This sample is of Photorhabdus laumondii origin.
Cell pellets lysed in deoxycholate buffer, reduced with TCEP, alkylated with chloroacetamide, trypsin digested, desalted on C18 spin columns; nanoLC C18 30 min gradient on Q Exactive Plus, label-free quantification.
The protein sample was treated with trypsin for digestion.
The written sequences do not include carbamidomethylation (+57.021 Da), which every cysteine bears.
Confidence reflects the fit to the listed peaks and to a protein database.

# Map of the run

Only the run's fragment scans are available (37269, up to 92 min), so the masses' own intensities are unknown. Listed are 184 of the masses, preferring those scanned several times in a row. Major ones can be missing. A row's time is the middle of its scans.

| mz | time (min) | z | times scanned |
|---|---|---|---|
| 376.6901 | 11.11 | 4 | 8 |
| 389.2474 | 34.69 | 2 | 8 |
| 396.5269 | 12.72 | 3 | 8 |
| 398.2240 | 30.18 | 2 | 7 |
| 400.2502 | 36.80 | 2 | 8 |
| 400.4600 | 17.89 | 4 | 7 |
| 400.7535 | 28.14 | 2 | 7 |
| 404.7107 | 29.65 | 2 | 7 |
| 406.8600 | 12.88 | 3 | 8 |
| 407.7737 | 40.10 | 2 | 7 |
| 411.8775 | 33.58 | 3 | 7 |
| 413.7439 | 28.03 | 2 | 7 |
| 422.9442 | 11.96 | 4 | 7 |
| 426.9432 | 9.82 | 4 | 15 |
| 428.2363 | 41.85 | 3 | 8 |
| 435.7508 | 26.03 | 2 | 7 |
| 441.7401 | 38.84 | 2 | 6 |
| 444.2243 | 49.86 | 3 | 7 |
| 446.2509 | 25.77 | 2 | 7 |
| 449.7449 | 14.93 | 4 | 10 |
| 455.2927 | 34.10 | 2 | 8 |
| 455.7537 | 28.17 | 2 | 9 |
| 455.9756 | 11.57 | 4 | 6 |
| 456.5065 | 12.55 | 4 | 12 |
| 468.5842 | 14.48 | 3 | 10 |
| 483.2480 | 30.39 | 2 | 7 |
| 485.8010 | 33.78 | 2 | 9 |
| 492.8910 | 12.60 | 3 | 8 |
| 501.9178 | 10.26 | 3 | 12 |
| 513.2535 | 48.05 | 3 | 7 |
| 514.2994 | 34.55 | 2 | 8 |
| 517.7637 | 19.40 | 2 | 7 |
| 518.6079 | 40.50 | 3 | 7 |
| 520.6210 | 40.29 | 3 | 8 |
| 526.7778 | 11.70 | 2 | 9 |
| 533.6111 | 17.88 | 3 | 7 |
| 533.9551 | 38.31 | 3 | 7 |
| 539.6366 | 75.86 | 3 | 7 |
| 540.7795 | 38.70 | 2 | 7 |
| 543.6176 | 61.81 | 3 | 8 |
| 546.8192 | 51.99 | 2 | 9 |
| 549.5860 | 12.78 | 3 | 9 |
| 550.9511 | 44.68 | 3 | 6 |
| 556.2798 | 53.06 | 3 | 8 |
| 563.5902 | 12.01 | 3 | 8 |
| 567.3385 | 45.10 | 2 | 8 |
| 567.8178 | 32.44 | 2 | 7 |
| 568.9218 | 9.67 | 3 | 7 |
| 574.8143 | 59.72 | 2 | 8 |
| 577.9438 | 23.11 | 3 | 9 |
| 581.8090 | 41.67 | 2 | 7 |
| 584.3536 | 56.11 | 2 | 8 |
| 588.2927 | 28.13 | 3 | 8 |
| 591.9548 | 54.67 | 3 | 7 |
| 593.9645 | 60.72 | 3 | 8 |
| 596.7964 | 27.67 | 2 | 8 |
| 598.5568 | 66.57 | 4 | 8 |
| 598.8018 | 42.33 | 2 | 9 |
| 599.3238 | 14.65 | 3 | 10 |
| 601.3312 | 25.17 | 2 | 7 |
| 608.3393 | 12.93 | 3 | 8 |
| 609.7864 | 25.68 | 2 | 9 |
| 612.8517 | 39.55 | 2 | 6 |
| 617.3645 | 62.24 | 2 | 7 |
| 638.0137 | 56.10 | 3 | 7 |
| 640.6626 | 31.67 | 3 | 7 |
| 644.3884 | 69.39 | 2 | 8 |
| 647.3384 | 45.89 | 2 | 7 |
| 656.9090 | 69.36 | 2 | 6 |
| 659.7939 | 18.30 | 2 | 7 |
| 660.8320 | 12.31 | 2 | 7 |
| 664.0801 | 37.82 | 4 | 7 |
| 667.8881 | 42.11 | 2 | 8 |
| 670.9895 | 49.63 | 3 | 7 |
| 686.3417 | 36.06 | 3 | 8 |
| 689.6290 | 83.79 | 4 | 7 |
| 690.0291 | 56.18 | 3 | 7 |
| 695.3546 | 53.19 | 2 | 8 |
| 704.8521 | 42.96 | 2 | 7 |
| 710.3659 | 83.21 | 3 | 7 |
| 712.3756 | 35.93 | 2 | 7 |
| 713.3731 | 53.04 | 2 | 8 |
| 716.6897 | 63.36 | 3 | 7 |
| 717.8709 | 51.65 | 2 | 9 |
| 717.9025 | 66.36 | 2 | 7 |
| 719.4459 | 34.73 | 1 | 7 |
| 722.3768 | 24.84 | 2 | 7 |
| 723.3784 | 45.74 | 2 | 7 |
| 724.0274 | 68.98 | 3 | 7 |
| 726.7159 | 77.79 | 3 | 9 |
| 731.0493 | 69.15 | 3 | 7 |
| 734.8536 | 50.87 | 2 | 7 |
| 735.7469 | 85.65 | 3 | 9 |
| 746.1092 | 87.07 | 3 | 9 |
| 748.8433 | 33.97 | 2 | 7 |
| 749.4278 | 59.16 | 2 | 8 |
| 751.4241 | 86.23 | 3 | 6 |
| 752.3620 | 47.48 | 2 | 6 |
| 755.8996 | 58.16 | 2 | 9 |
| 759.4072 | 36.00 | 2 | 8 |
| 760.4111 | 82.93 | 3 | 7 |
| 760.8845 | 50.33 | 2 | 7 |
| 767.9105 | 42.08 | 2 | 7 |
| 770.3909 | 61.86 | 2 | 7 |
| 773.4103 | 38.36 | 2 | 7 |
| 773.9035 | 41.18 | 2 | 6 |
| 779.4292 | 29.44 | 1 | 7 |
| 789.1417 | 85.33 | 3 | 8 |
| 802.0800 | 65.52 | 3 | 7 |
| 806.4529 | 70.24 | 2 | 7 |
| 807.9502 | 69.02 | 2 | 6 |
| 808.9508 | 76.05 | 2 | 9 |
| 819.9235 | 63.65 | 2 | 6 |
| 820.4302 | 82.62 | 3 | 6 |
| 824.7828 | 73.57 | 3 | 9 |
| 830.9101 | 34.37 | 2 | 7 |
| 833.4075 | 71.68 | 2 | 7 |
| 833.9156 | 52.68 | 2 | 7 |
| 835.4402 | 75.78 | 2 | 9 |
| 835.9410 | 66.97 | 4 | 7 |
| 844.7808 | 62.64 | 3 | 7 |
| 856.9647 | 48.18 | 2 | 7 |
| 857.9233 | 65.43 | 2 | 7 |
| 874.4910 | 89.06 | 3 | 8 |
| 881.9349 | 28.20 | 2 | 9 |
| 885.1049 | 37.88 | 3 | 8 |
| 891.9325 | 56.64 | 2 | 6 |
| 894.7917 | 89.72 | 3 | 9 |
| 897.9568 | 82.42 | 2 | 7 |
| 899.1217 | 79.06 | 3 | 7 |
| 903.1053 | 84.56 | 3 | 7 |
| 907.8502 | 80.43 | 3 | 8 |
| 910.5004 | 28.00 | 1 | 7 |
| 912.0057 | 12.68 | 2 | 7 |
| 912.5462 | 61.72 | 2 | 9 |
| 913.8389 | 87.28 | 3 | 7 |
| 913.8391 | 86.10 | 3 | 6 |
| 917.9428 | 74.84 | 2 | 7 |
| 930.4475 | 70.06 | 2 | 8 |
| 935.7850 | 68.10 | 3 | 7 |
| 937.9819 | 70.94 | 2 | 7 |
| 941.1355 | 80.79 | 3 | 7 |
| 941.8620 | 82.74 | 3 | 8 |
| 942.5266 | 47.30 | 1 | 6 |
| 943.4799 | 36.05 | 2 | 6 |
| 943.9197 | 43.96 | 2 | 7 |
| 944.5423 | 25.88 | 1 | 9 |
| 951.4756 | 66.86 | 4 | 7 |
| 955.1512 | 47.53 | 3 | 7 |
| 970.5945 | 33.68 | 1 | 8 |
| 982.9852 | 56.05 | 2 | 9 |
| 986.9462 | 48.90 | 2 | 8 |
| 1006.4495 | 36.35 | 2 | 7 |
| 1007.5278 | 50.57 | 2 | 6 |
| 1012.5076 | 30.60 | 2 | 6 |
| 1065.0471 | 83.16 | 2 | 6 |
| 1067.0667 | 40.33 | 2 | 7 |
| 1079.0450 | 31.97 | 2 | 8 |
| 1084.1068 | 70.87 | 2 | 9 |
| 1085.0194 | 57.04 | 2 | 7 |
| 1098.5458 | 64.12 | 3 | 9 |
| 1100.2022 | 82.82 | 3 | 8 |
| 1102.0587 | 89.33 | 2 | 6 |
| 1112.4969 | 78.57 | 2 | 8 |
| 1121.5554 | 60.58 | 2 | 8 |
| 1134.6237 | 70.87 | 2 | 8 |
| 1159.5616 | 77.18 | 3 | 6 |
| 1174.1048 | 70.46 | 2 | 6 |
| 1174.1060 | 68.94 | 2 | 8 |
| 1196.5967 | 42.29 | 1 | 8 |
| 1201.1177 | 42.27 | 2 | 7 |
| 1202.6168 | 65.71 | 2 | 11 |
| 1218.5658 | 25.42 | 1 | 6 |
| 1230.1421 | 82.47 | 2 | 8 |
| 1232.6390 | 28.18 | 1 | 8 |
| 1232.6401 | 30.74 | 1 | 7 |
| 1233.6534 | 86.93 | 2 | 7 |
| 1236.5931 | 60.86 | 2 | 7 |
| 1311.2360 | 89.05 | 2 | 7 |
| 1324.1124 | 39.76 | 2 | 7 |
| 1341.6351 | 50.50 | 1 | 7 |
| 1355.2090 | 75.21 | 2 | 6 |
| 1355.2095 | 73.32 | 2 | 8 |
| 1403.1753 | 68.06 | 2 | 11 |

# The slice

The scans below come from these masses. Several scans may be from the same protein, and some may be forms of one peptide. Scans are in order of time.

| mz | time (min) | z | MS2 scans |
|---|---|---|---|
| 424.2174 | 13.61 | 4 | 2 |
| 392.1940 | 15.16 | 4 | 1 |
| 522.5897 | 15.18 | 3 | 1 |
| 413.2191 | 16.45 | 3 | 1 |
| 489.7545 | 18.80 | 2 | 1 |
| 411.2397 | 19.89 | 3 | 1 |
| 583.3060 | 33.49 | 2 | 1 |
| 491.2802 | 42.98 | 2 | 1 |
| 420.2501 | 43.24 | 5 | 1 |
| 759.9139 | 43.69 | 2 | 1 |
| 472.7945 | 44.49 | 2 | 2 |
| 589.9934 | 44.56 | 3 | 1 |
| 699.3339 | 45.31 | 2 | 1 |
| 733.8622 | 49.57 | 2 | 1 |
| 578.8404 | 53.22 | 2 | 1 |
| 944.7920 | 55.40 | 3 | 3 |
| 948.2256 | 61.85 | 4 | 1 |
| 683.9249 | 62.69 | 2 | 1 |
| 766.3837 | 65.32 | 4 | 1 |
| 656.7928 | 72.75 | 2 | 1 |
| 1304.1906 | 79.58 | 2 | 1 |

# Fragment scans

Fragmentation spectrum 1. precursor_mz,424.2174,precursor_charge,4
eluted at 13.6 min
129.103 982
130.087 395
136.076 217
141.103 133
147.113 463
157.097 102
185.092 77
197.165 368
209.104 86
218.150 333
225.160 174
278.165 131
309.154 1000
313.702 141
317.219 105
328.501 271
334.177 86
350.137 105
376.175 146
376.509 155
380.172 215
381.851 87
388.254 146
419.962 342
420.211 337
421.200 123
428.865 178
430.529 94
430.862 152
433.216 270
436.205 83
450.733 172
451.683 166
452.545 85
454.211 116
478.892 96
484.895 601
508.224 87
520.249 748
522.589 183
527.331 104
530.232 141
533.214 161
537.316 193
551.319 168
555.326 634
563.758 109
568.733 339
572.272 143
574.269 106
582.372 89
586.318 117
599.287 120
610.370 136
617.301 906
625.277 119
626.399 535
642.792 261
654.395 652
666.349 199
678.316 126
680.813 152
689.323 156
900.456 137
Sequence: KLPAHSCPHDYAVAK
ID confidence: 0.99
Protein: S8 family serine peptidase (GPY51_10405, A0A6L9JS33)
Annotation: y1-18 at 129.103, y1-17 at 130.087, immonium Y at 136.076, y1 at 147.113, y2 at 218.150, b2-17 at 225.160, y3 at 317.219, internal YAV at 334.177, internal DYA at 350.137, b10(3+) at 381.851, y4 at 388.254, precursor-17(4+) at 419.962, precursor-17(4+) M+1 at 420.211, y11(3+) at 428.865, b11(3+) at 436.205, y8(2+) at 450.733, y12(3+) at 452.545, y13(3+) at 484.895, y14(3+) at 522.589, y5 at 551.319, b10-17(2+) at 563.758, b10(2+) at 572.272, y10(2+) at 574.269, y11(2+) at 642.792, y6 at 666.349, y12(2+) at 678.316, b12-17(2+) at 680.813, b12(2+) at 689.323, y8 at 900.456
Probably mixed in: VTRPTVPSNSGR (3+, m/z 424.23): y4 at 433.216, y5 at 520.249, b5 at 555.326, y6 at 617.301, b6 at 654.395

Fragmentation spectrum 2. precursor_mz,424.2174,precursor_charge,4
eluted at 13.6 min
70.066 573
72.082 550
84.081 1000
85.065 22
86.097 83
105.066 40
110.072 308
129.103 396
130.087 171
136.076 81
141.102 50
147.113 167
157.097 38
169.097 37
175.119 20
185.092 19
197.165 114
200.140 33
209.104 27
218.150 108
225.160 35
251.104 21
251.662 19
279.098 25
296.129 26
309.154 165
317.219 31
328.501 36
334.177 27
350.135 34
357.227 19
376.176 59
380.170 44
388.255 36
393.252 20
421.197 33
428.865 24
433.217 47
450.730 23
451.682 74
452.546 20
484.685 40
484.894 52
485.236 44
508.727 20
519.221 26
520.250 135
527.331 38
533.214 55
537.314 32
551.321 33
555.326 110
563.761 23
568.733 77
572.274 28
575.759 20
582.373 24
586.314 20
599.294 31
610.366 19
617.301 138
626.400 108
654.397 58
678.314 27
The same precursor as scan 1 and at about the same time. The peaks in common include scan 1's y3, y4, y5, y8(2+), y11(3+), y12(2+), y12(3+) and y13(3+).
Sequence: KLPAHSCPHDYAVAK
ID confidence: 0.99
Protein: S8 family serine peptidase (GPY51_10405, A0A6L9JS33)
Annotation: immonium P at 70.066, immonium V at 72.082, immonium K-17 at 84.081, immonium L/I at 86.097, immonium H at 110.072, y1-18 at 129.103, y1-17 at 130.087, immonium Y at 136.076, internal PA-28 at 141.102, y1 at 147.113, internal PA at 169.097, y2-18 at 200.140, internal AH at 209.104, y2 at 218.150, b2-17 at 225.160, internal DY-28 at 251.104, internal DY at 279.098, y3 at 317.219, internal YAV at 334.177, internal DYA at 350.135, y4 at 388.255, b4-17 at 393.252, y11(3+) at 428.865, y8(2+) at 450.730, y12(3+) at 452.546, y13(3+) at 484.894, y13(3+) M+1 at 485.236, y5 at 551.321, b10-17(2+) at 563.761, b10(2+) at 572.274, y12(2+) at 678.314
Probably mixed in: VTRPTVPSNSGR (3+, m/z 424.23): y1 at 175.119, b3 at 357.227, y4 at 433.217, y5 at 520.250, b5 at 555.326, y6 at 617.301, b6 at 654.397

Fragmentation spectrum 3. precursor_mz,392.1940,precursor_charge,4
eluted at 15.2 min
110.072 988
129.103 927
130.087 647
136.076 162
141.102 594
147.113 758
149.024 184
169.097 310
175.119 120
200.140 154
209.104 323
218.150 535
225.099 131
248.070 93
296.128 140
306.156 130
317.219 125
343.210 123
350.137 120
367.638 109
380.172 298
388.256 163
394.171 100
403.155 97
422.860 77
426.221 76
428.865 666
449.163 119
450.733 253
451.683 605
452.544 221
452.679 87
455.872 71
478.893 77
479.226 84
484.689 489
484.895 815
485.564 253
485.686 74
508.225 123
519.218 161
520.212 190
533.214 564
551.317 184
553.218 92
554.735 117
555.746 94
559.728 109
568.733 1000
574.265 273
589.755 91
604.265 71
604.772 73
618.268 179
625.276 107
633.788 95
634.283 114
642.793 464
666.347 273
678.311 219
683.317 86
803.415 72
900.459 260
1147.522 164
Relative to scan 1, the neutral mass is about 128.09 Da lighter. The peaks in common include that scan's y8, y8(2+), y10(2+), y11(2+), y11(3+), y12(2+), y12(3+) and y13(3+). Moved by the same mass, divided by the ion's charge: scan 1's b10(2+) to 508.225 (b9(2+) here), b12(2+) to 625.276 (b11(2+) here).
Sequence: LPAHSCPHDYAVAK
ID confidence: 0.99
Protein: S8 family serine peptidase (GPY51_10405, A0A6L9JS33)
Annotation: immonium H at 110.072, y1-18 at 129.103, y1-17 at 130.087, immonium Y at 136.076, internal PA-28 at 141.102, y1 at 147.113, internal PA at 169.097, y2-18 at 200.140, internal AH at 209.104, y2 at 218.150, internal HS at 225.099, internal SC at 248.070, internal PAH at 306.156, y3 at 317.219, internal DYA at 350.137, y4 at 388.256, y11(3+) at 428.865, y8(2+) at 450.733, y12(3+) at 452.544, y13(3+) at 484.895, b9(2+) at 508.225, y5 at 551.317, internal PAHSC at 553.218, y10(2+) at 574.265, b10(2+) at 589.755, b11(2+) at 625.276, y11-18(2+) at 633.788, y11-17(2+) at 634.283, y11(2+) at 642.793, y6 at 666.347, y12(2+) at 678.311, internal PHDYAV at 683.317, y8 at 900.459, y10 at 1147.522

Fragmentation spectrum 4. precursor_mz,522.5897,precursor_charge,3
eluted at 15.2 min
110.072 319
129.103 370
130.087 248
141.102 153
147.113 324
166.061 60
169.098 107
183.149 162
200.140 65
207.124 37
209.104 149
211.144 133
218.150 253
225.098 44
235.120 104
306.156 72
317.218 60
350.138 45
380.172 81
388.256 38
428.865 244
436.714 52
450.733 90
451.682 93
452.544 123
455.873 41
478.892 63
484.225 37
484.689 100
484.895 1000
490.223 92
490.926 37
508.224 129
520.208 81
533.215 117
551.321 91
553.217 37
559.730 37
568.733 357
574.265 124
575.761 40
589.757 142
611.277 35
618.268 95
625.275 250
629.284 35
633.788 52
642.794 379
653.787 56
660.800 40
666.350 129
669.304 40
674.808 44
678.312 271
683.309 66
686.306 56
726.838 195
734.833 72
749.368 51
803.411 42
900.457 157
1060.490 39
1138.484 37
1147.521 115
The same neutral mass as scan 3, at another charge and at about the same time. Recurring here: scan 3's y8(2+), y10, y10(2+), y11(2+), y11(3+), y12(2+), y12(3+) and y13(3+).
Sequence: LPAHSCPHDYAVAK
ID confidence: 0.99
Protein: S8 family serine peptidase (GPY51_10405, A0A6L9JS33)
Annotation: immonium H at 110.072, y1-18 at 129.103, y1-17 at 130.087, internal PA-28 at 141.102, y1 at 147.113, internal PA at 169.098, a2 at 183.149, y2-18 at 200.140, internal PH-28 at 207.124, internal AH at 209.104, b2 at 211.144, y2 at 218.150, internal HS at 225.098, internal PH at 235.120, internal PAH at 306.156, y3 at 317.218, internal DYA at 350.138, y4 at 388.256, y11(3+) at 428.865, y8(2+) at 450.733, y12(3+) at 452.544, y13(3+) at 484.895, b9(2+) at 508.224, y5 at 551.321, internal PAHSC at 553.217, y10(2+) at 574.265, b10(2+) at 589.757, b11(2+) at 625.275, y11-18(2+) at 633.788, y11(2+) at 642.794, y6 at 666.350, y12-18(2+) at 669.304, b12(2+) at 674.808, y12(2+) at 678.312, internal PHDYAV at 683.309, y13(2+) at 726.838, y7 at 803.411, y8 at 900.457, y9 at 1060.490, y10 at 1147.521

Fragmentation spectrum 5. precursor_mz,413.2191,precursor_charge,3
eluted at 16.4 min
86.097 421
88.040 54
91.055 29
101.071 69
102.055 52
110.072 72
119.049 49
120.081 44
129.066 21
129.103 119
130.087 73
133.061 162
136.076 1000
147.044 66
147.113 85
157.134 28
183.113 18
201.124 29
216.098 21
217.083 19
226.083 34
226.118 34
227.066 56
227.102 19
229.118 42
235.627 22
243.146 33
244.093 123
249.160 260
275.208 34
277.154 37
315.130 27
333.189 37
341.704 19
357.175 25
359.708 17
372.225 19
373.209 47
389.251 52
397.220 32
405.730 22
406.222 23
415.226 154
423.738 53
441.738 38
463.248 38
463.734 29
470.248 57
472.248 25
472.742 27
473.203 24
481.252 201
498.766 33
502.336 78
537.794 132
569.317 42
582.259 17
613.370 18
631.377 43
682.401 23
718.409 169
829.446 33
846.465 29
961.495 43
Sequence: YLDQSELNKK
ID confidence: 0.99
Protein: PTS trehalose transporter subunit IIBC (treB, A0A6L9JWQ5)
Annotation: immonium L/I at 86.097, immonium D at 88.040, immonium Q at 101.071, immonium E at 102.055, y1-18 at 129.103, y1-17 at 130.087, immonium Y at 136.076, y1 at 147.113, internal LD-28 at 201.124, internal QS at 216.098, internal SE at 217.083, internal LD at 229.118, internal NK at 243.146, internal DQ at 244.093, a2 at 249.160, y2 at 275.208, b2 at 277.154, internal LDQ at 357.175, y6(2+) at 359.708, y3-17 at 372.225, y3 at 389.251, y7-17(2+) at 415.226, y7(2+) at 423.738, y8-18(2+) at 472.248, y8-17(2+) at 472.742, y8(2+) at 481.252, y4 at 502.336, y9(2+) at 537.794, y5-18 at 613.370, y5 at 631.377, y6 at 718.409, y7-17 at 829.446, y7 at 846.465, y8 at 961.495

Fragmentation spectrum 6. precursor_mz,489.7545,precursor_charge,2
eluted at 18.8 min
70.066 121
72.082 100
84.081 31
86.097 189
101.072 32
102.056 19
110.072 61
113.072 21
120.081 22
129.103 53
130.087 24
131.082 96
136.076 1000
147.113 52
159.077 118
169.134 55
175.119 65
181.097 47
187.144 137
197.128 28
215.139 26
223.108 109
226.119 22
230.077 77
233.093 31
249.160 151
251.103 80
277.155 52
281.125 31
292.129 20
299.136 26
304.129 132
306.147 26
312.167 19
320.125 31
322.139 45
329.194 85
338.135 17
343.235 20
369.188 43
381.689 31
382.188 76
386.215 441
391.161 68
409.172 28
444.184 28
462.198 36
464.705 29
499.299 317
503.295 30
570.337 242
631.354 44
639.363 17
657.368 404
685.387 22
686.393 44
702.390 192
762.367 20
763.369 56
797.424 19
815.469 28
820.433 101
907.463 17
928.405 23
Sequence: ASYSAIGPGR
ID confidence: 0.99
Protein: S8 family serine peptidase (GPY51_10405, A0A6L9JS33)
Annotation: immonium P at 70.066, immonium L/I at 86.097, a2 at 131.082, immonium Y at 136.076, b2 at 159.077, y1 at 175.119, internal SY-28 at 223.108, internal SY-18 at 233.093, internal SY at 251.103, y6-17(2+) at 277.155, b3-18 at 304.129, y3-17 at 312.167, internal SYS-18 at 320.125, b3 at 322.139, y3 at 329.194, internal SYS at 338.135, y4-17 at 369.188, y4 at 386.215, b4-18 at 391.161, b4 at 409.172, b5-18 at 462.198, y5 at 499.299, y6 at 570.337, y7-18 at 639.363, y7 at 657.368, y8 at 820.433, y9 at 907.463

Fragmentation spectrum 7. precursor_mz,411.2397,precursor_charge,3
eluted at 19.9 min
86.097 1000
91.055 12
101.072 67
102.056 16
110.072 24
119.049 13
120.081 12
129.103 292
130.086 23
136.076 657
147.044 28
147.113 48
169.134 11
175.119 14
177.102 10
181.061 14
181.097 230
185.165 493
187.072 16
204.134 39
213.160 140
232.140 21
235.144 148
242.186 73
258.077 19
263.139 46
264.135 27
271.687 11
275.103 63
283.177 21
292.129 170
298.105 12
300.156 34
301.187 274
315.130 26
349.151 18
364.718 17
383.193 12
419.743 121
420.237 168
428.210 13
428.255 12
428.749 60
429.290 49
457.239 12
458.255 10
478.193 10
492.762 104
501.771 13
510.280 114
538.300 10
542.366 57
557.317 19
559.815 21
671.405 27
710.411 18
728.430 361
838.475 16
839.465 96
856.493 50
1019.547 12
Sequence: IVYQGELKPGK
ID confidence: 0.99
Protein: S8 family serine peptidase (GPY51_10405, A0A6L9JS33)
Annotation: immonium L/I at 86.097, immonium Q at 101.072, immonium E at 102.056, y1-18 at 129.103, y1-17 at 130.086, immonium Y at 136.076, y1 at 147.113, a2 at 185.165, internal GE at 187.072, y2 at 204.134, b2 at 213.160, internal VY-28 at 235.144, internal LK at 242.186, internal VY at 263.139, internal YQ-28 at 264.135, y5(2+) at 271.687, y3-18 at 283.177, internal YQ at 292.129, internal GEL at 300.156, y3 at 301.187, internal QGE at 315.130, internal YQG at 349.151, y7(2+) at 364.718, y8-18(2+) at 419.743, y8-17(2+) at 420.237, internal QGEL at 428.210, internal GELK at 428.255, y8(2+) at 428.749, internal YQGE at 478.193, y9-17(2+) at 501.771, y9(2+) at 510.280, y5 at 542.366, y10(2+) at 559.815, y6 at 671.405, y7 at 728.430, y8-18 at 838.475, y8-17 at 839.465, y8 at 856.493, y9 at 1019.547

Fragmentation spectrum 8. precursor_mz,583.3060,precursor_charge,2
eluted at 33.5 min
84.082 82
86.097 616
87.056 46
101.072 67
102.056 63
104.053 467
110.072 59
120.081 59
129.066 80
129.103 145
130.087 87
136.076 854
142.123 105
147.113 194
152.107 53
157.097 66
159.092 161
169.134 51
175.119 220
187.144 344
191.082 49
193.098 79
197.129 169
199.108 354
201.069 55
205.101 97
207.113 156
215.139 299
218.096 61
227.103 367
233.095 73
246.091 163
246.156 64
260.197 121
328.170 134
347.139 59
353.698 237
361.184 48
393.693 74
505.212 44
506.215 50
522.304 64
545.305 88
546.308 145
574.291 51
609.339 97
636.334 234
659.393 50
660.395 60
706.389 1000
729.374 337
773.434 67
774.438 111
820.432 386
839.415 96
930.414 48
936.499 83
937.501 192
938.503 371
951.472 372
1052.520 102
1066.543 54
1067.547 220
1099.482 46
Sequence: LTMNPSYIAR
ID confidence: 0.99
Protein: S8 family serine peptidase (GPY51_10405, A0A6L9JS33)
Annotation: immonium L/I at 86.097, immonium N at 87.056, immonium M at 104.053, immonium Y at 136.076, y1 at 175.119, a2 at 187.144, b2-18 at 197.129, internal TM-28 at 205.101, b2 at 215.139, internal MN-28 at 218.096, internal TM at 233.095, internal MN at 246.091, y2 at 246.156, b3-18 at 328.170, internal TMN at 347.139, y6(2+) at 353.698, y4 at 522.304, y5 at 609.339, y6 at 706.389, y7 at 820.432, y8 at 951.472, y9 at 1052.520

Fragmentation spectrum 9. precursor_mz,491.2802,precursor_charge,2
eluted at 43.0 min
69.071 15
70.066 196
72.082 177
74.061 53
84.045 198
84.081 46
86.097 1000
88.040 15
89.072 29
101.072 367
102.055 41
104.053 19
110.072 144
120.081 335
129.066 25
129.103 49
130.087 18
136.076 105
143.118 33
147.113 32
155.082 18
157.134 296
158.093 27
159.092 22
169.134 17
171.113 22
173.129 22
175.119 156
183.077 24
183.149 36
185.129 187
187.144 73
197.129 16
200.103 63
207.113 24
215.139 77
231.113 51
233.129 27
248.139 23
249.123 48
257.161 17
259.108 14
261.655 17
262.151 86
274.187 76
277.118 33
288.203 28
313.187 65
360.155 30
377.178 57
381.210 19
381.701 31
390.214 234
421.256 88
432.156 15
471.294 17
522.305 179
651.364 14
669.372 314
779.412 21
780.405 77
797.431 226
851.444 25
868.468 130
Sequence: LAQFTFVR
ID confidence: 0.99
Protein: S8 family serine peptidase (GPY51_10405, A0A6L9JS33)
Annotation: immonium V at 72.082, immonium T at 74.061, immonium Q-17 at 84.045, immonium L/I at 86.097, immonium Q at 101.072, immonium F at 120.081, a2 at 157.134, y1-17 at 158.093, y1 at 175.119, b2 at 185.129, internal AQ at 200.103, internal FT-18 at 231.113, internal FT at 249.123, y2-17 at 257.161, y4(2+) at 261.655, y2 at 274.187, b3 at 313.187, internal QFT at 377.178, y6-18(2+) at 390.214, y3 at 421.256, y4 at 522.305, y5-18 at 651.364, y5 at 669.372, y6-17 at 780.405, y6 at 797.431, y7-17 at 851.444, y7 at 868.468

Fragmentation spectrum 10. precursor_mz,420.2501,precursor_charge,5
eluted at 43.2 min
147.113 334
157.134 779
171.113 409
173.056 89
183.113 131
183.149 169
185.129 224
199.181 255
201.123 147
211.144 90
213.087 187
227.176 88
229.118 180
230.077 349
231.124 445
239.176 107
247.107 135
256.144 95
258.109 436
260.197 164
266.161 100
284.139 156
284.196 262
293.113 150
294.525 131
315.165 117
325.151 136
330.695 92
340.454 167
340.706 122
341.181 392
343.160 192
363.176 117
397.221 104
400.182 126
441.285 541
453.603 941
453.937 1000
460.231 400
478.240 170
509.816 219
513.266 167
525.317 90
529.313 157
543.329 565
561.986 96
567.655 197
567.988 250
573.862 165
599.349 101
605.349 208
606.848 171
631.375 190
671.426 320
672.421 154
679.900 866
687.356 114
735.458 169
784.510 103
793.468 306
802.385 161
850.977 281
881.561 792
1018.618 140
Sequence: VAILDGGLPDKHPIKPWLK
ID confidence: 0.99
Protein: S8 family serine peptidase (GPY51_10405, A0A6L9JS33)
Annotation: y1 at 147.113, internal AI-28 at 157.134, b2 at 171.113, internal DG at 173.056, internal LP-28 at 183.149, internal AI at 185.129, internal IL-28 at 199.181, internal LD-28 at 201.123, internal LP at 211.144, internal PD at 213.087, internal IL at 227.176, internal LD at 229.118, internal DGG at 230.077, internal PW-28 at 256.144, y2 at 260.197, internal KH at 266.161, internal PW at 284.139, b3 at 284.196, y7(3+) at 294.525, internal PDK at 341.181, internal LDGG at 343.160, internal PWL at 397.221, y7(2+) at 441.285, y11(3+) at 453.603, y11(3+) M+1 at 453.937, internal PDKH at 478.240, y8(2+) at 509.816, y4-18 at 525.317, y14(3+) at 529.313, y4 at 543.329, y15(3+) at 567.655, y15(3+) M+1 at 567.988, y9(2+) at 573.862, y16(3+) at 605.349, y10(2+) at 631.375, y5 at 671.426, y5 M+1 at 672.421, y11(2+) at 679.900, internal PIKPWL at 735.458, y6 at 784.510, y14(2+) at 793.468, y15(2+) at 850.977, y7 at 881.561, y8 at 1018.618

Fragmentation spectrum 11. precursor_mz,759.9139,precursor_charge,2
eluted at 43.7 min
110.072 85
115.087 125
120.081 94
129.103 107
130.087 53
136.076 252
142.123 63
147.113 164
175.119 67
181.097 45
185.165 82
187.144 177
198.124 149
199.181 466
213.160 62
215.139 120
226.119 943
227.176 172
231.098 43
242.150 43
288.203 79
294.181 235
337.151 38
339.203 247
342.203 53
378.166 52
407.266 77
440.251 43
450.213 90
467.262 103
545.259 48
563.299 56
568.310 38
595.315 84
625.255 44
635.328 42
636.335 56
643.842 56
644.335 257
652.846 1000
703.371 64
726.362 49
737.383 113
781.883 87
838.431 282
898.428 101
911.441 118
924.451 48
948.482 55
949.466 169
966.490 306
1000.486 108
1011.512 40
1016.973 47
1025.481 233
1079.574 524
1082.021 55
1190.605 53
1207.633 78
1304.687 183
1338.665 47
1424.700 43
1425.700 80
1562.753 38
Sequence: LTPQIQTTNDIFK
ID confidence: 0.99
Protein: S8 family serine peptidase (GPY51_10405, A0A6L9JS33)
Annotation: immonium F at 120.081, y1-18 at 129.103, y1-17 at 130.087, y1 at 147.113, a2 at 187.144, internal PQ-28 at 198.124, b2 at 215.139, internal PQ at 226.119, internal QI at 242.150, y2 at 294.181, internal PQI at 339.203, y3 at 407.266, b4 at 440.251, internal PQIQ at 467.262, internal PQIQT at 568.310, y10-18(2+) at 595.315, y5 at 636.335, y11-18(2+) at 643.842, y11-17(2+) at 644.335, y11(2+) at 652.846, y12(2+) at 703.371, y6 at 737.383, y7 at 838.431, y8-18 at 948.482, y8-17 at 949.466, y8 at 966.490, y9 at 1079.574, y10-17 at 1190.605, y10 at 1207.633, y11 at 1304.687

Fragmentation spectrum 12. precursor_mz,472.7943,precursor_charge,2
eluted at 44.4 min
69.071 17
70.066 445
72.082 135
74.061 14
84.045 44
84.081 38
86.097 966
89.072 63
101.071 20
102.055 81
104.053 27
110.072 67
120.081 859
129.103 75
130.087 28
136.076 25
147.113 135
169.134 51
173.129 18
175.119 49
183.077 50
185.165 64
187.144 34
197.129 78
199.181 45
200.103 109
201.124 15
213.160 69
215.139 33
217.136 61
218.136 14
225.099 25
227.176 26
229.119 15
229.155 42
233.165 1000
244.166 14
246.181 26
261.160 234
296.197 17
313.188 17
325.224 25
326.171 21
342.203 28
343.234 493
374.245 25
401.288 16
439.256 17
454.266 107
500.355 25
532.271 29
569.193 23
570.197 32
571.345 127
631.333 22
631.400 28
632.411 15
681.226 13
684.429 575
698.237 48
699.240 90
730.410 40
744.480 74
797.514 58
Sequence: FILVEPVK
ID confidence: 0.99
Protein: PTS trehalose transporter subunit IIBC (treB, A0A6L9JWQ5)
Annotation: immonium P at 70.066, immonium V at 72.082, immonium E-18 at 84.045, immonium K-17 at 84.081, immonium L/I at 86.097, immonium E at 102.055, immonium F at 120.081, y1-18 at 129.103, y1-17 at 130.087, y1 at 147.113, internal PV-28 at 169.134, internal LV-28 at 185.165, internal PV at 197.129, internal IL-28 at 199.181, internal VE-28 at 201.124, internal LV at 213.160, internal IL at 227.176, internal VE at 229.119, y2-17 at 229.155, a2 at 233.165, y2 at 246.181, b2 at 261.160, y3-18 at 325.224, internal VEP at 326.171, internal LVE at 342.203, y3 at 343.234, b3 at 374.245, internal LVEP at 439.256, y4-18 at 454.266, y5 at 571.345, y6 at 684.429, y7 at 797.514
Probably mixed in: AQLMVIIR (2+, m/z 472.29): y1 at 175.119, b2 at 200.103, b3 at 313.188, y3 at 401.288, y4 at 500.355, y5 at 631.400, y6 at 744.480

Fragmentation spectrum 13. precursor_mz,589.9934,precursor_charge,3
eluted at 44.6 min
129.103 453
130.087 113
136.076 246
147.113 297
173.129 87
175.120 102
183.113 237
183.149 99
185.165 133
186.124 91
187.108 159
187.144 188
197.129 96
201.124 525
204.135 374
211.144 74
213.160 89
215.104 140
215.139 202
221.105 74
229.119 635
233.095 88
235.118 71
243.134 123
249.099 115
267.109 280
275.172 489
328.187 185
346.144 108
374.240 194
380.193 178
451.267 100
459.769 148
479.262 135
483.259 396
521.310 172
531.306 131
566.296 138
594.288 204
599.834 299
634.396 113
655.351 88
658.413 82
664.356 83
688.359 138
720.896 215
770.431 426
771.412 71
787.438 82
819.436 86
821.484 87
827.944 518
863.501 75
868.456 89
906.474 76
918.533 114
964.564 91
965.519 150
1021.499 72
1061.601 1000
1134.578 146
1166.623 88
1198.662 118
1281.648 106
Sequence: IDVIEHPTTQLFVAGK
ID confidence: 0.99
Protein: S8 family serine peptidase (GPY51_10405, A0A6L9JS33)
Annotation: y1-18 at 129.103, y1-17 at 130.087, y1 at 147.113, internal VI-28 at 185.165, y2-18 at 186.124, y2-17 at 187.108, a2 at 201.124, y2 at 204.135, internal VI at 213.160, internal DV at 215.104, internal IE-28 at 215.139, b2 at 229.119, internal HP at 235.118, internal IE at 243.134, internal EH-18 at 249.099, internal EH at 267.109, y3 at 275.172, b3 at 328.187, y4 at 374.240, internal IEH at 380.193, internal VIEH at 479.262, y5 at 521.310, y10(2+) at 531.306, y11(2+) at 599.834, y6 at 634.396, y12-18(2+) at 655.351, y12(2+) at 664.356, internal PTTQLF at 688.359, y13(2+) at 720.896, y14(2+) at 770.431, y15-17(2+) at 819.436, y15(2+) at 827.944, y8 at 863.501, y10 at 1061.601, b10 at 1134.578, y11 at 1198.662

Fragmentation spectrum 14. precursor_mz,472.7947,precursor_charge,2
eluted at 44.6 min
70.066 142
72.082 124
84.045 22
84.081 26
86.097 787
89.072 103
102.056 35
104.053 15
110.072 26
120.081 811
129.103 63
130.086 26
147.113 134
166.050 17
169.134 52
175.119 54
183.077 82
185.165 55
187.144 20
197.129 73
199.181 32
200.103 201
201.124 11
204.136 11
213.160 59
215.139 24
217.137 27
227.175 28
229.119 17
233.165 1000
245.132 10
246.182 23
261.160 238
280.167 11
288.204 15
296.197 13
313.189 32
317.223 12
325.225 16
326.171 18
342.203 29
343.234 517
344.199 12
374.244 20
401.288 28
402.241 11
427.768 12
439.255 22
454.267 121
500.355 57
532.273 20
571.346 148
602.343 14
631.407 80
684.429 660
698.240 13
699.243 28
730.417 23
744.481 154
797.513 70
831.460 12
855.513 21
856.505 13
Same precursor as scan 12 and at about the same time. Shared peaks include scan 12's b2, b3, y1, y2, y3, y5, y6 and y7.
Sequence: FILVEPVK
ID confidence: 0.99
Protein: PTS trehalose transporter subunit IIBC (treB, A0A6L9JWQ5)
Annotation: immonium P at 70.066, immonium V at 72.082, immonium E-18 at 84.045, immonium K-17 at 84.081, immonium L/I at 86.097, immonium E at 102.056, immonium F at 120.081, y1-18 at 129.103, y1-17 at 130.086, y1 at 147.113, internal PV-28 at 169.134, internal LV-28 at 185.165, internal PV at 197.129, internal IL-28 at 199.181, internal VE-28 at 201.124, internal LV at 213.160, internal IL at 227.175, internal VE at 229.119, a2 at 233.165, y2 at 246.182, b2 at 261.160, y3-18 at 325.225, internal VEP at 326.171, internal LVE at 342.203, y3 at 343.234, b3 at 374.244, internal LVEP at 439.255, y4-18 at 454.267, y5 at 571.346, y6 at 684.429, y7 at 797.513
Probably mixed in: AQLMVIIR (2+, m/z 472.29): y1 at 175.119, b2 at 200.103, y2 at 288.204, b3 at 313.189, y3 at 401.288, y4 at 500.355, y6 at 744.481

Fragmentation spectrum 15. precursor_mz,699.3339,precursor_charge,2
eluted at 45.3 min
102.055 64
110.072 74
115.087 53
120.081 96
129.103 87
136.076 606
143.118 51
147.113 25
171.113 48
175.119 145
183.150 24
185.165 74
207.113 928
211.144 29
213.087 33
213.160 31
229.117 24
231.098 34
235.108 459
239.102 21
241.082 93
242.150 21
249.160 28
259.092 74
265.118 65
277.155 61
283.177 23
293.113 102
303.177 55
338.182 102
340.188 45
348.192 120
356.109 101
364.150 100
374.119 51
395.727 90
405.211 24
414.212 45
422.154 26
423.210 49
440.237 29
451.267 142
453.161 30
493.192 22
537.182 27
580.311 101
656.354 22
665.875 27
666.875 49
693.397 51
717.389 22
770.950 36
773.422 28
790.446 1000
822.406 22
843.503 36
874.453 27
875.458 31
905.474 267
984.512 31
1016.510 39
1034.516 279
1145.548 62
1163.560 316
Sequence: AYEEDPLELYR
ID confidence: 0.99
Protein: S8 family serine peptidase (GPY51_10405, A0A6L9JS33)
Annotation: immonium E at 102.055, immonium Y at 136.076, y1 at 175.119, internal PL-28 at 183.150, a2 at 207.113, internal PL at 211.144, internal DP at 213.087, internal EE-28 at 231.098, b2 at 235.108, internal EE-18 at 241.082, internal LY-28 at 249.160, internal EE at 259.092, internal YE-28 at 265.118, internal LY at 277.155, internal YE at 293.113, y2 at 338.182, internal PLE at 340.188, internal EED-18 at 356.109, b3 at 364.150, internal EED at 374.119, y6(2+) at 395.727, internal YEE at 422.154, y3 at 451.267, b4 at 493.192, internal YEED at 537.182, y4 at 580.311, y5 at 693.397, y6-17 at 773.422, y6 at 790.446, y7 at 905.474, y8-18 at 1016.510, y8 at 1034.516, y9-18 at 1145.548, y9 at 1163.560

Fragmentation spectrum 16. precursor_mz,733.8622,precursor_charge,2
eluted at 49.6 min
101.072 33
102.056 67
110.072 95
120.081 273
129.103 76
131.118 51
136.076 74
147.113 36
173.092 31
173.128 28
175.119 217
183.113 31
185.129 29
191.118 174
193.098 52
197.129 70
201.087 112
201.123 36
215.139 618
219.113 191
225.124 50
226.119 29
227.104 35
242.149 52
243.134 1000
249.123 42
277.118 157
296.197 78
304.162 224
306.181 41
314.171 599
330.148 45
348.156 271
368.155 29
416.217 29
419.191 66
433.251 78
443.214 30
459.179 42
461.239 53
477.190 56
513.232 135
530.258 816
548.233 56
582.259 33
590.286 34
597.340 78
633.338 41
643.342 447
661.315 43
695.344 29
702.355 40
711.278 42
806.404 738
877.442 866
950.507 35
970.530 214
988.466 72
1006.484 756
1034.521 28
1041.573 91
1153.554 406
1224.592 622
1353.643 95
Sequence: IEAFEAYLPEER
ID confidence: 0.99
Protein: S8 family serine peptidase (GPY51_10405, A0A6L9JS33)
Annotation: immonium E at 102.056, immonium F at 120.081, immonium Y at 136.076, internal EA-28 at 173.092, y1 at 175.119, internal AF-28 at 191.118, internal EA at 201.087, a2 at 215.139, internal AF at 219.113, b2-18 at 225.124, internal PE at 227.104, b2 at 243.134, internal FE-28 at 249.123, internal FE at 277.118, y2 at 304.162, b3 at 314.171, internal EAF-18 at 330.148, internal EAF at 348.156, internal AFEA at 419.191, a4 at 433.251, b4 at 461.239, y4-17 at 513.232, y4 at 530.258, b5 at 590.286, y5 at 643.342, b6 at 661.315, y6 at 806.404, y7 at 877.442, y8-18 at 988.466, y8 at 1006.484, b9 at 1034.521, y9 at 1153.554, y10 at 1224.592, y11 at 1353.643

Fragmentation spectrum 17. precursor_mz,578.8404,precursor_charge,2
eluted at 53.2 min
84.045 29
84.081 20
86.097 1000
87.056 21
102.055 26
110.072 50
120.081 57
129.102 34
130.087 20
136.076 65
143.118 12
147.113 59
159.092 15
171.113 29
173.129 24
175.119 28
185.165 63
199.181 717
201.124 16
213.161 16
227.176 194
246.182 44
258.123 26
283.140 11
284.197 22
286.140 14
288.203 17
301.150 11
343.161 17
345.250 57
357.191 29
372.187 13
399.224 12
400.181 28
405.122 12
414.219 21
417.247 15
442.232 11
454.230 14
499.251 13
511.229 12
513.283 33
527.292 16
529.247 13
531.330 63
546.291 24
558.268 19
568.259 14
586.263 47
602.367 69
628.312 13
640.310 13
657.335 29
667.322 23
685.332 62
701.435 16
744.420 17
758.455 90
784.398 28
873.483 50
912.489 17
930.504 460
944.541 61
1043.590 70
Sequence: LLGDGVAWVVK
ID confidence: 0.99
Protein: PTS trehalose transporter subunit IIBC (treB, A0A6L9JWQ5)
Annotation: immonium K-17 at 84.081, immonium L/I at 86.097, y1-18 at 129.102, y1-17 at 130.087, internal LG-28 at 143.118, y1 at 147.113, immonium W at 159.092, internal LG at 171.113, a2 at 199.181, b2 at 227.176, y2 at 246.182, internal AW at 258.123, b3 at 284.197, internal LGD at 286.140, internal LGDG at 343.161, y3 at 345.250, internal VAW at 357.191, b4 at 399.224, internal GVAW at 414.219, y4 at 531.330, y5 at 602.367, y6 at 701.435, y7 at 758.455, y8 at 873.483, y9-18 at 912.489, y9 at 930.504, y10 at 1043.590

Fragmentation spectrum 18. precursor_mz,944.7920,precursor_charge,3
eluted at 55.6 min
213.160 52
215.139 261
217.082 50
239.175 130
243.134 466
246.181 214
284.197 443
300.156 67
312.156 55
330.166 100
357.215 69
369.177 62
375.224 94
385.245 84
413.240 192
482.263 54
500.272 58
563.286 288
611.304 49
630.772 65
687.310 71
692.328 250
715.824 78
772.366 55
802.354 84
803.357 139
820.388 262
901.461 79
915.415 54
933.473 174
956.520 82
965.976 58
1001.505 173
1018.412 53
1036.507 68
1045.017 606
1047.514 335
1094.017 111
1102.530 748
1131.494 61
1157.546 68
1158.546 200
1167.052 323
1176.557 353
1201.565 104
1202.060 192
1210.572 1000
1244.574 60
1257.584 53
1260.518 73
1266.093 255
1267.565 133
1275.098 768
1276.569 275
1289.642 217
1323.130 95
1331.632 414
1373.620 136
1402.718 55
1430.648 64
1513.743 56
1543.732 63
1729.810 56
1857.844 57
Sequence: unknown

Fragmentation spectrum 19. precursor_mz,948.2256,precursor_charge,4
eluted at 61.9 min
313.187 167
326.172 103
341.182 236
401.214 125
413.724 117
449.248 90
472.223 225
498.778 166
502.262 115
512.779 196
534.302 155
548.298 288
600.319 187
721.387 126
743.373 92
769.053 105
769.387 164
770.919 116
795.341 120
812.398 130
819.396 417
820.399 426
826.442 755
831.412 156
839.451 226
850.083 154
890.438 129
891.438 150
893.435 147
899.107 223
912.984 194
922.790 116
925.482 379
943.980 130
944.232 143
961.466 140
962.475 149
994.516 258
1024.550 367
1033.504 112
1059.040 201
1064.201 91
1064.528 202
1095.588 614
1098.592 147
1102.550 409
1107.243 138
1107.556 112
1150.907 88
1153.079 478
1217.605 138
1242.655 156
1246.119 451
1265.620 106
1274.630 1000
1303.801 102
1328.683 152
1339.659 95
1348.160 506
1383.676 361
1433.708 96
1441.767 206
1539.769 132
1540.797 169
Sequence: SPGVMKPDIVAFGGETSEYFHVLTEGSKPNITPER
ID confidence: 0.99
Protein: S8 family serine peptidase (GPY51_10405, A0A6L9JS33)
Annotation: a4 at 313.187, internal PDI at 326.172, b4 at 341.182, y3 at 401.214, y7(2+) at 413.724, b5 at 472.223, y4 at 502.262, b10(2+) at 512.779, b11(2+) at 548.298, b6 at 600.319, y13(2+) at 721.387, b15(2+) at 743.373, y20(3+) at 769.053, y20(3+) M+1 at 769.387, y14(2+) at 770.919, b8 at 812.398, y7 at 826.442, y15(2+) at 839.451, y23(3+) at 850.083, y24(3+) at 899.107, y16(2+) at 912.984, y25(3+) at 922.790, b9 at 925.482, y17(2+) at 994.516, b10 at 1024.550, y18(2+) at 1059.040, y29(3+) at 1064.201, y29(3+) M+1 at 1064.528, b11 at 1095.588, y10 at 1098.592, y19(2+) at 1102.550, y20(2+) at 1153.079, y21(2+) at 1217.605, b12 at 1242.655, y22(2+) at 1246.119, y23-18(2+) at 1265.620, y23(2+) at 1274.630, y12 at 1328.683, y24(2+) at 1348.160, y25(2+) at 1383.676, y13 at 1441.767

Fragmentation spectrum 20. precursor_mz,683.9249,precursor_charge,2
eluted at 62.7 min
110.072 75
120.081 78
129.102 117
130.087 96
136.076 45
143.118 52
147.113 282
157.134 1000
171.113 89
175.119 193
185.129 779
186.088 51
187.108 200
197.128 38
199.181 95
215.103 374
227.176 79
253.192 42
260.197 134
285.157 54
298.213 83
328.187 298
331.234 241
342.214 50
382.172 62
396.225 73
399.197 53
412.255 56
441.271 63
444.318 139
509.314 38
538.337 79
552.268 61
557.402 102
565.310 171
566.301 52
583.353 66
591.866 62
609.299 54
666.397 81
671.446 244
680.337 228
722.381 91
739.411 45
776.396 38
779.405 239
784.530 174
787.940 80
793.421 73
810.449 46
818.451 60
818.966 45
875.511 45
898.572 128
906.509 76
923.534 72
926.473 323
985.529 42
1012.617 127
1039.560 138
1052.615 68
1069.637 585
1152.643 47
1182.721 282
Sequence: AILGNNLNLLAIK
ID confidence: 0.99
Protein: S8 family serine peptidase (GPY51_10405, A0A6L9JS33)
Annotation: y1-18 at 129.102, y1-17 at 130.087, internal LG-28 at 143.118, y1 at 147.113, a2 at 157.134, internal LG at 171.113, b2 at 185.129, internal IL-28 at 199.181, internal IL at 227.176, y2 at 260.197, internal LGN at 285.157, b3 at 298.213, y3 at 331.234, internal LGNN at 399.197, internal NLLA at 412.255, y4 at 444.318, y5 at 557.402, b6-18 at 565.310, y11-17(2+) at 583.353, y11(2+) at 591.866, y6 at 671.446, y7 at 784.530, b8-17 at 793.421, b8 at 810.449, y8 at 898.572, b9-17 at 906.509, b9 at 923.534, y9 at 1012.617, y10-17 at 1052.615, y10 at 1069.637, y11 at 1182.721
Probably mixed in: DVLLFVDNIYR (2+, m/z 683.87): y1 at 175.119, b2 at 215.103, b3 at 328.187, b4 at 441.271, y5 at 680.337, y6 at 779.405, y7 at 926.473, y8 at 1039.560, y9 at 1152.643

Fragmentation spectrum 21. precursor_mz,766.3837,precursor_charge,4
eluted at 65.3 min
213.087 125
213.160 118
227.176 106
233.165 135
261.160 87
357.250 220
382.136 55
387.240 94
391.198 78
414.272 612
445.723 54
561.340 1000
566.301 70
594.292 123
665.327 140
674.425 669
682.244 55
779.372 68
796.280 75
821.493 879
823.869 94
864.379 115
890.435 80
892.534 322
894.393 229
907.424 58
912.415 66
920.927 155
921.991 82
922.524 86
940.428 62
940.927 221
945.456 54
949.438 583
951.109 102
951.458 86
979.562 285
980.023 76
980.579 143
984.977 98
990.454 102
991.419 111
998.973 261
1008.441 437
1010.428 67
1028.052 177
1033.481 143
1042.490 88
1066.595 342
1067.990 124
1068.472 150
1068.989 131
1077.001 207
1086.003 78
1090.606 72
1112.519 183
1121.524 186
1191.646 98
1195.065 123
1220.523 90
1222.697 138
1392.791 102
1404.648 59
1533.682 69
Sequence: VLDEHANDNPDALEHGLGVSSAFLFGPIK
ID confidence: 0.99
Protein: S8 family serine peptidase (GPY51_10405, A0A6L9JS33)
Annotation: internal PD at 213.087, b2 at 213.160, internal FL-28 at 233.165, internal FL at 261.160, y3 at 357.250, internal DEH at 382.136, y4 at 414.272, y5 at 561.340, a5 at 566.301, b5 at 594.292, b6 at 665.327, y6 at 674.425, b7 at 779.372, y7 at 821.493, b16(2+) at 864.379, y8 at 892.534, b8 at 894.393, b17-17(2+) at 912.415, b17(2+) at 920.927, b18-18(2+) at 940.428, b18-17(2+) at 940.927, b18(2+) at 949.438, y9 at 979.562, y9 M+1 at 980.579, b9-17 at 991.419, b19(2+) at 998.973, b9 at 1008.441, y20(2+) at 1028.052, b20-18(2+) at 1033.481, b20(2+) at 1042.490, y10 at 1066.595, b21-18(2+) at 1077.001, b21(2+) at 1086.003, b22-18(2+) at 1112.519, b22(2+) at 1121.524, b23(2+) at 1195.065, b11 at 1220.523, y14 at 1392.791, b13 at 1404.648, b14 at 1533.682

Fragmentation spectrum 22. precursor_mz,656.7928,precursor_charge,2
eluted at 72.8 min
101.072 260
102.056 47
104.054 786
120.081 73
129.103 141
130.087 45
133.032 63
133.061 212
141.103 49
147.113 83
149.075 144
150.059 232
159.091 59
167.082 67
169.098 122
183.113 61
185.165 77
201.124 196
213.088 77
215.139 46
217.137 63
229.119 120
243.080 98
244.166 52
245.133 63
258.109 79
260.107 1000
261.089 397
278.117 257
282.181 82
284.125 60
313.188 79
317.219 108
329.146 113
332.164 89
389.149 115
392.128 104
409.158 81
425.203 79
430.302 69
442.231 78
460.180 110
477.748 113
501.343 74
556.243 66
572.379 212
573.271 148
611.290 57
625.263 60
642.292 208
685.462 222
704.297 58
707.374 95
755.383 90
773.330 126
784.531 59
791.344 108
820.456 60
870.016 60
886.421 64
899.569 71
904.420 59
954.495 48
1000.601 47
Sequence: no reliable match

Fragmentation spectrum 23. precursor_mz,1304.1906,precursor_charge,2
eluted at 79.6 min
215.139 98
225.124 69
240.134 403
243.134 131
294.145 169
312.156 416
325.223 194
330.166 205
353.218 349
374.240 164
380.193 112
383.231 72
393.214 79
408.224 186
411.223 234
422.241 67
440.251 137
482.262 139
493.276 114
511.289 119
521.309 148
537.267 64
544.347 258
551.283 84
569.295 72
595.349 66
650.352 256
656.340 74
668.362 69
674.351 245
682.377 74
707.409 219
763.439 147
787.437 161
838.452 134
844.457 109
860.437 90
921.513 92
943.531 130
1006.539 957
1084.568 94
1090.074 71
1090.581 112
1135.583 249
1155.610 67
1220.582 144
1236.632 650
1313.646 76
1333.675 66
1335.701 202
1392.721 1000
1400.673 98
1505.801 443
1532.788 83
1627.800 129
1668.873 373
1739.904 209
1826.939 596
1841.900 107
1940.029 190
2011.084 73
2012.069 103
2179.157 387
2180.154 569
Sequence: ELSVPAAISAYLGVTEPAMYGINIK
ID confidence: 0.99
Protein: PTS trehalose transporter subunit IIBC (treB, A0A6L9JWQ5)
Annotation: a2 at 215.139, b2-18 at 225.124, internal PAA at 240.134, b2 at 243.134, b3-18 at 312.156, b3 at 330.166, internal PAAI at 353.218, y3 at 374.240, b4-18 at 411.223, internal PAAIS at 440.251, internal PAAISA at 511.289, y5 at 544.347, b7-18 at 650.352, b7 at 668.362, y6 at 707.409, b8-18 at 763.439, y7 at 838.452, b10-18 at 921.513, y9 at 1006.539, b11-18 at 1084.568, y21(2+) at 1090.074, y21(2+) M+1 at 1090.581, y10 at 1135.583, y11 at 1236.632, y12 at 1335.701, y13 at 1392.721, y14 at 1505.801, y15 at 1668.873, y16 at 1739.904, y17 at 1826.939, y18 at 1940.029, y21 at 2179.157, y21 M+1 at 2180.154

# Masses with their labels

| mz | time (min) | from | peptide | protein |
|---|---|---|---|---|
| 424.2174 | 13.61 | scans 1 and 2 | KLPAHSCPHDYAVAK | S8 family serine peptidase (A0A6L9JS33) |
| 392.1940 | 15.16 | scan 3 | LPAHSCPHDYAVAK | S8 family serine peptidase (A0A6L9JS33) |
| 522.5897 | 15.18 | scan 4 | LPAHSCPHDYAVAK | S8 family serine peptidase (A0A6L9JS33) |
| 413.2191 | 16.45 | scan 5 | YLDQSELNKK | treB |
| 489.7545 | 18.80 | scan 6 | ASYSAIGPGR | S8 family serine peptidase (A0A6L9JS33) |
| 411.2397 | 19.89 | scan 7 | IVYQGELKPGK | S8 family serine peptidase (A0A6L9JS33) |
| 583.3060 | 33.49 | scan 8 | LTMNPSYIAR | S8 family serine peptidase (A0A6L9JS33) |
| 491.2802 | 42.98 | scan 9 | LAQFTFVR | S8 family serine peptidase (A0A6L9JS33) |
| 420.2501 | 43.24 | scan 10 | VAILDGGLPDKHPIKPWLK | S8 family serine peptidase (A0A6L9JS33) |
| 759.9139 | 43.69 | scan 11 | LTPQIQTTNDIFK | S8 family serine peptidase (A0A6L9JS33) |
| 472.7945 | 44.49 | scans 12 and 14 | FILVEPVK | treB |
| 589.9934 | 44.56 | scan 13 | IDVIEHPTTQLFVAGK | S8 family serine peptidase (A0A6L9JS33) |
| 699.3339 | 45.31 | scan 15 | AYEEDPLELYR | S8 family serine peptidase (A0A6L9JS33) |
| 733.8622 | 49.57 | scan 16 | IEAFEAYLPEER | S8 family serine peptidase (A0A6L9JS33) |
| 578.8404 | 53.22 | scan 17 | LLGDGVAWVVK | treB |
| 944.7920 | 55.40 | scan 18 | unassigned | - |
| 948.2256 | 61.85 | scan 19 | SPGVMKPDIVAFGGETSEYFHVLTEGSKPNITPER | S8 family serine peptidase (A0A6L9JS33) |
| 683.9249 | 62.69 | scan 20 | AILGNNLNLLAIK | S8 family serine peptidase (A0A6L9JS33) |
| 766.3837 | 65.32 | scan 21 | VLDEHANDNPDALEHGLGVSSAFLFGPIK | S8 family serine peptidase (A0A6L9JS33) |
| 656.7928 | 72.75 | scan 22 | unassigned | - |
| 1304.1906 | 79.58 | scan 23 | ELSVPAAISAYLGVTEPAMYGINIK | treB |

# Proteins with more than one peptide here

- Scans 1, 2, 3, 4, 6, 7, 8, 9, 10, 11, 13, 15, 16, 19, 20 and 21: 14 peptides of S8 family serine peptidase (GPY51_10405, A0A6L9JS33). These scans cover residues 40-77, 109-124, 151-162, 230-237, 275-293, 297-325, 347-357, 452-496, 514-526 and 565-575 of its 741 residues.
- Scans 5, 12, 14, 17 and 23: 4 peptides of PTS trehalose transporter subunit IIBC (treB, A0A6L9JWQ5). These scans cover residues 35-42, 82-91, 284-294 and 370-394 of its 473 residues.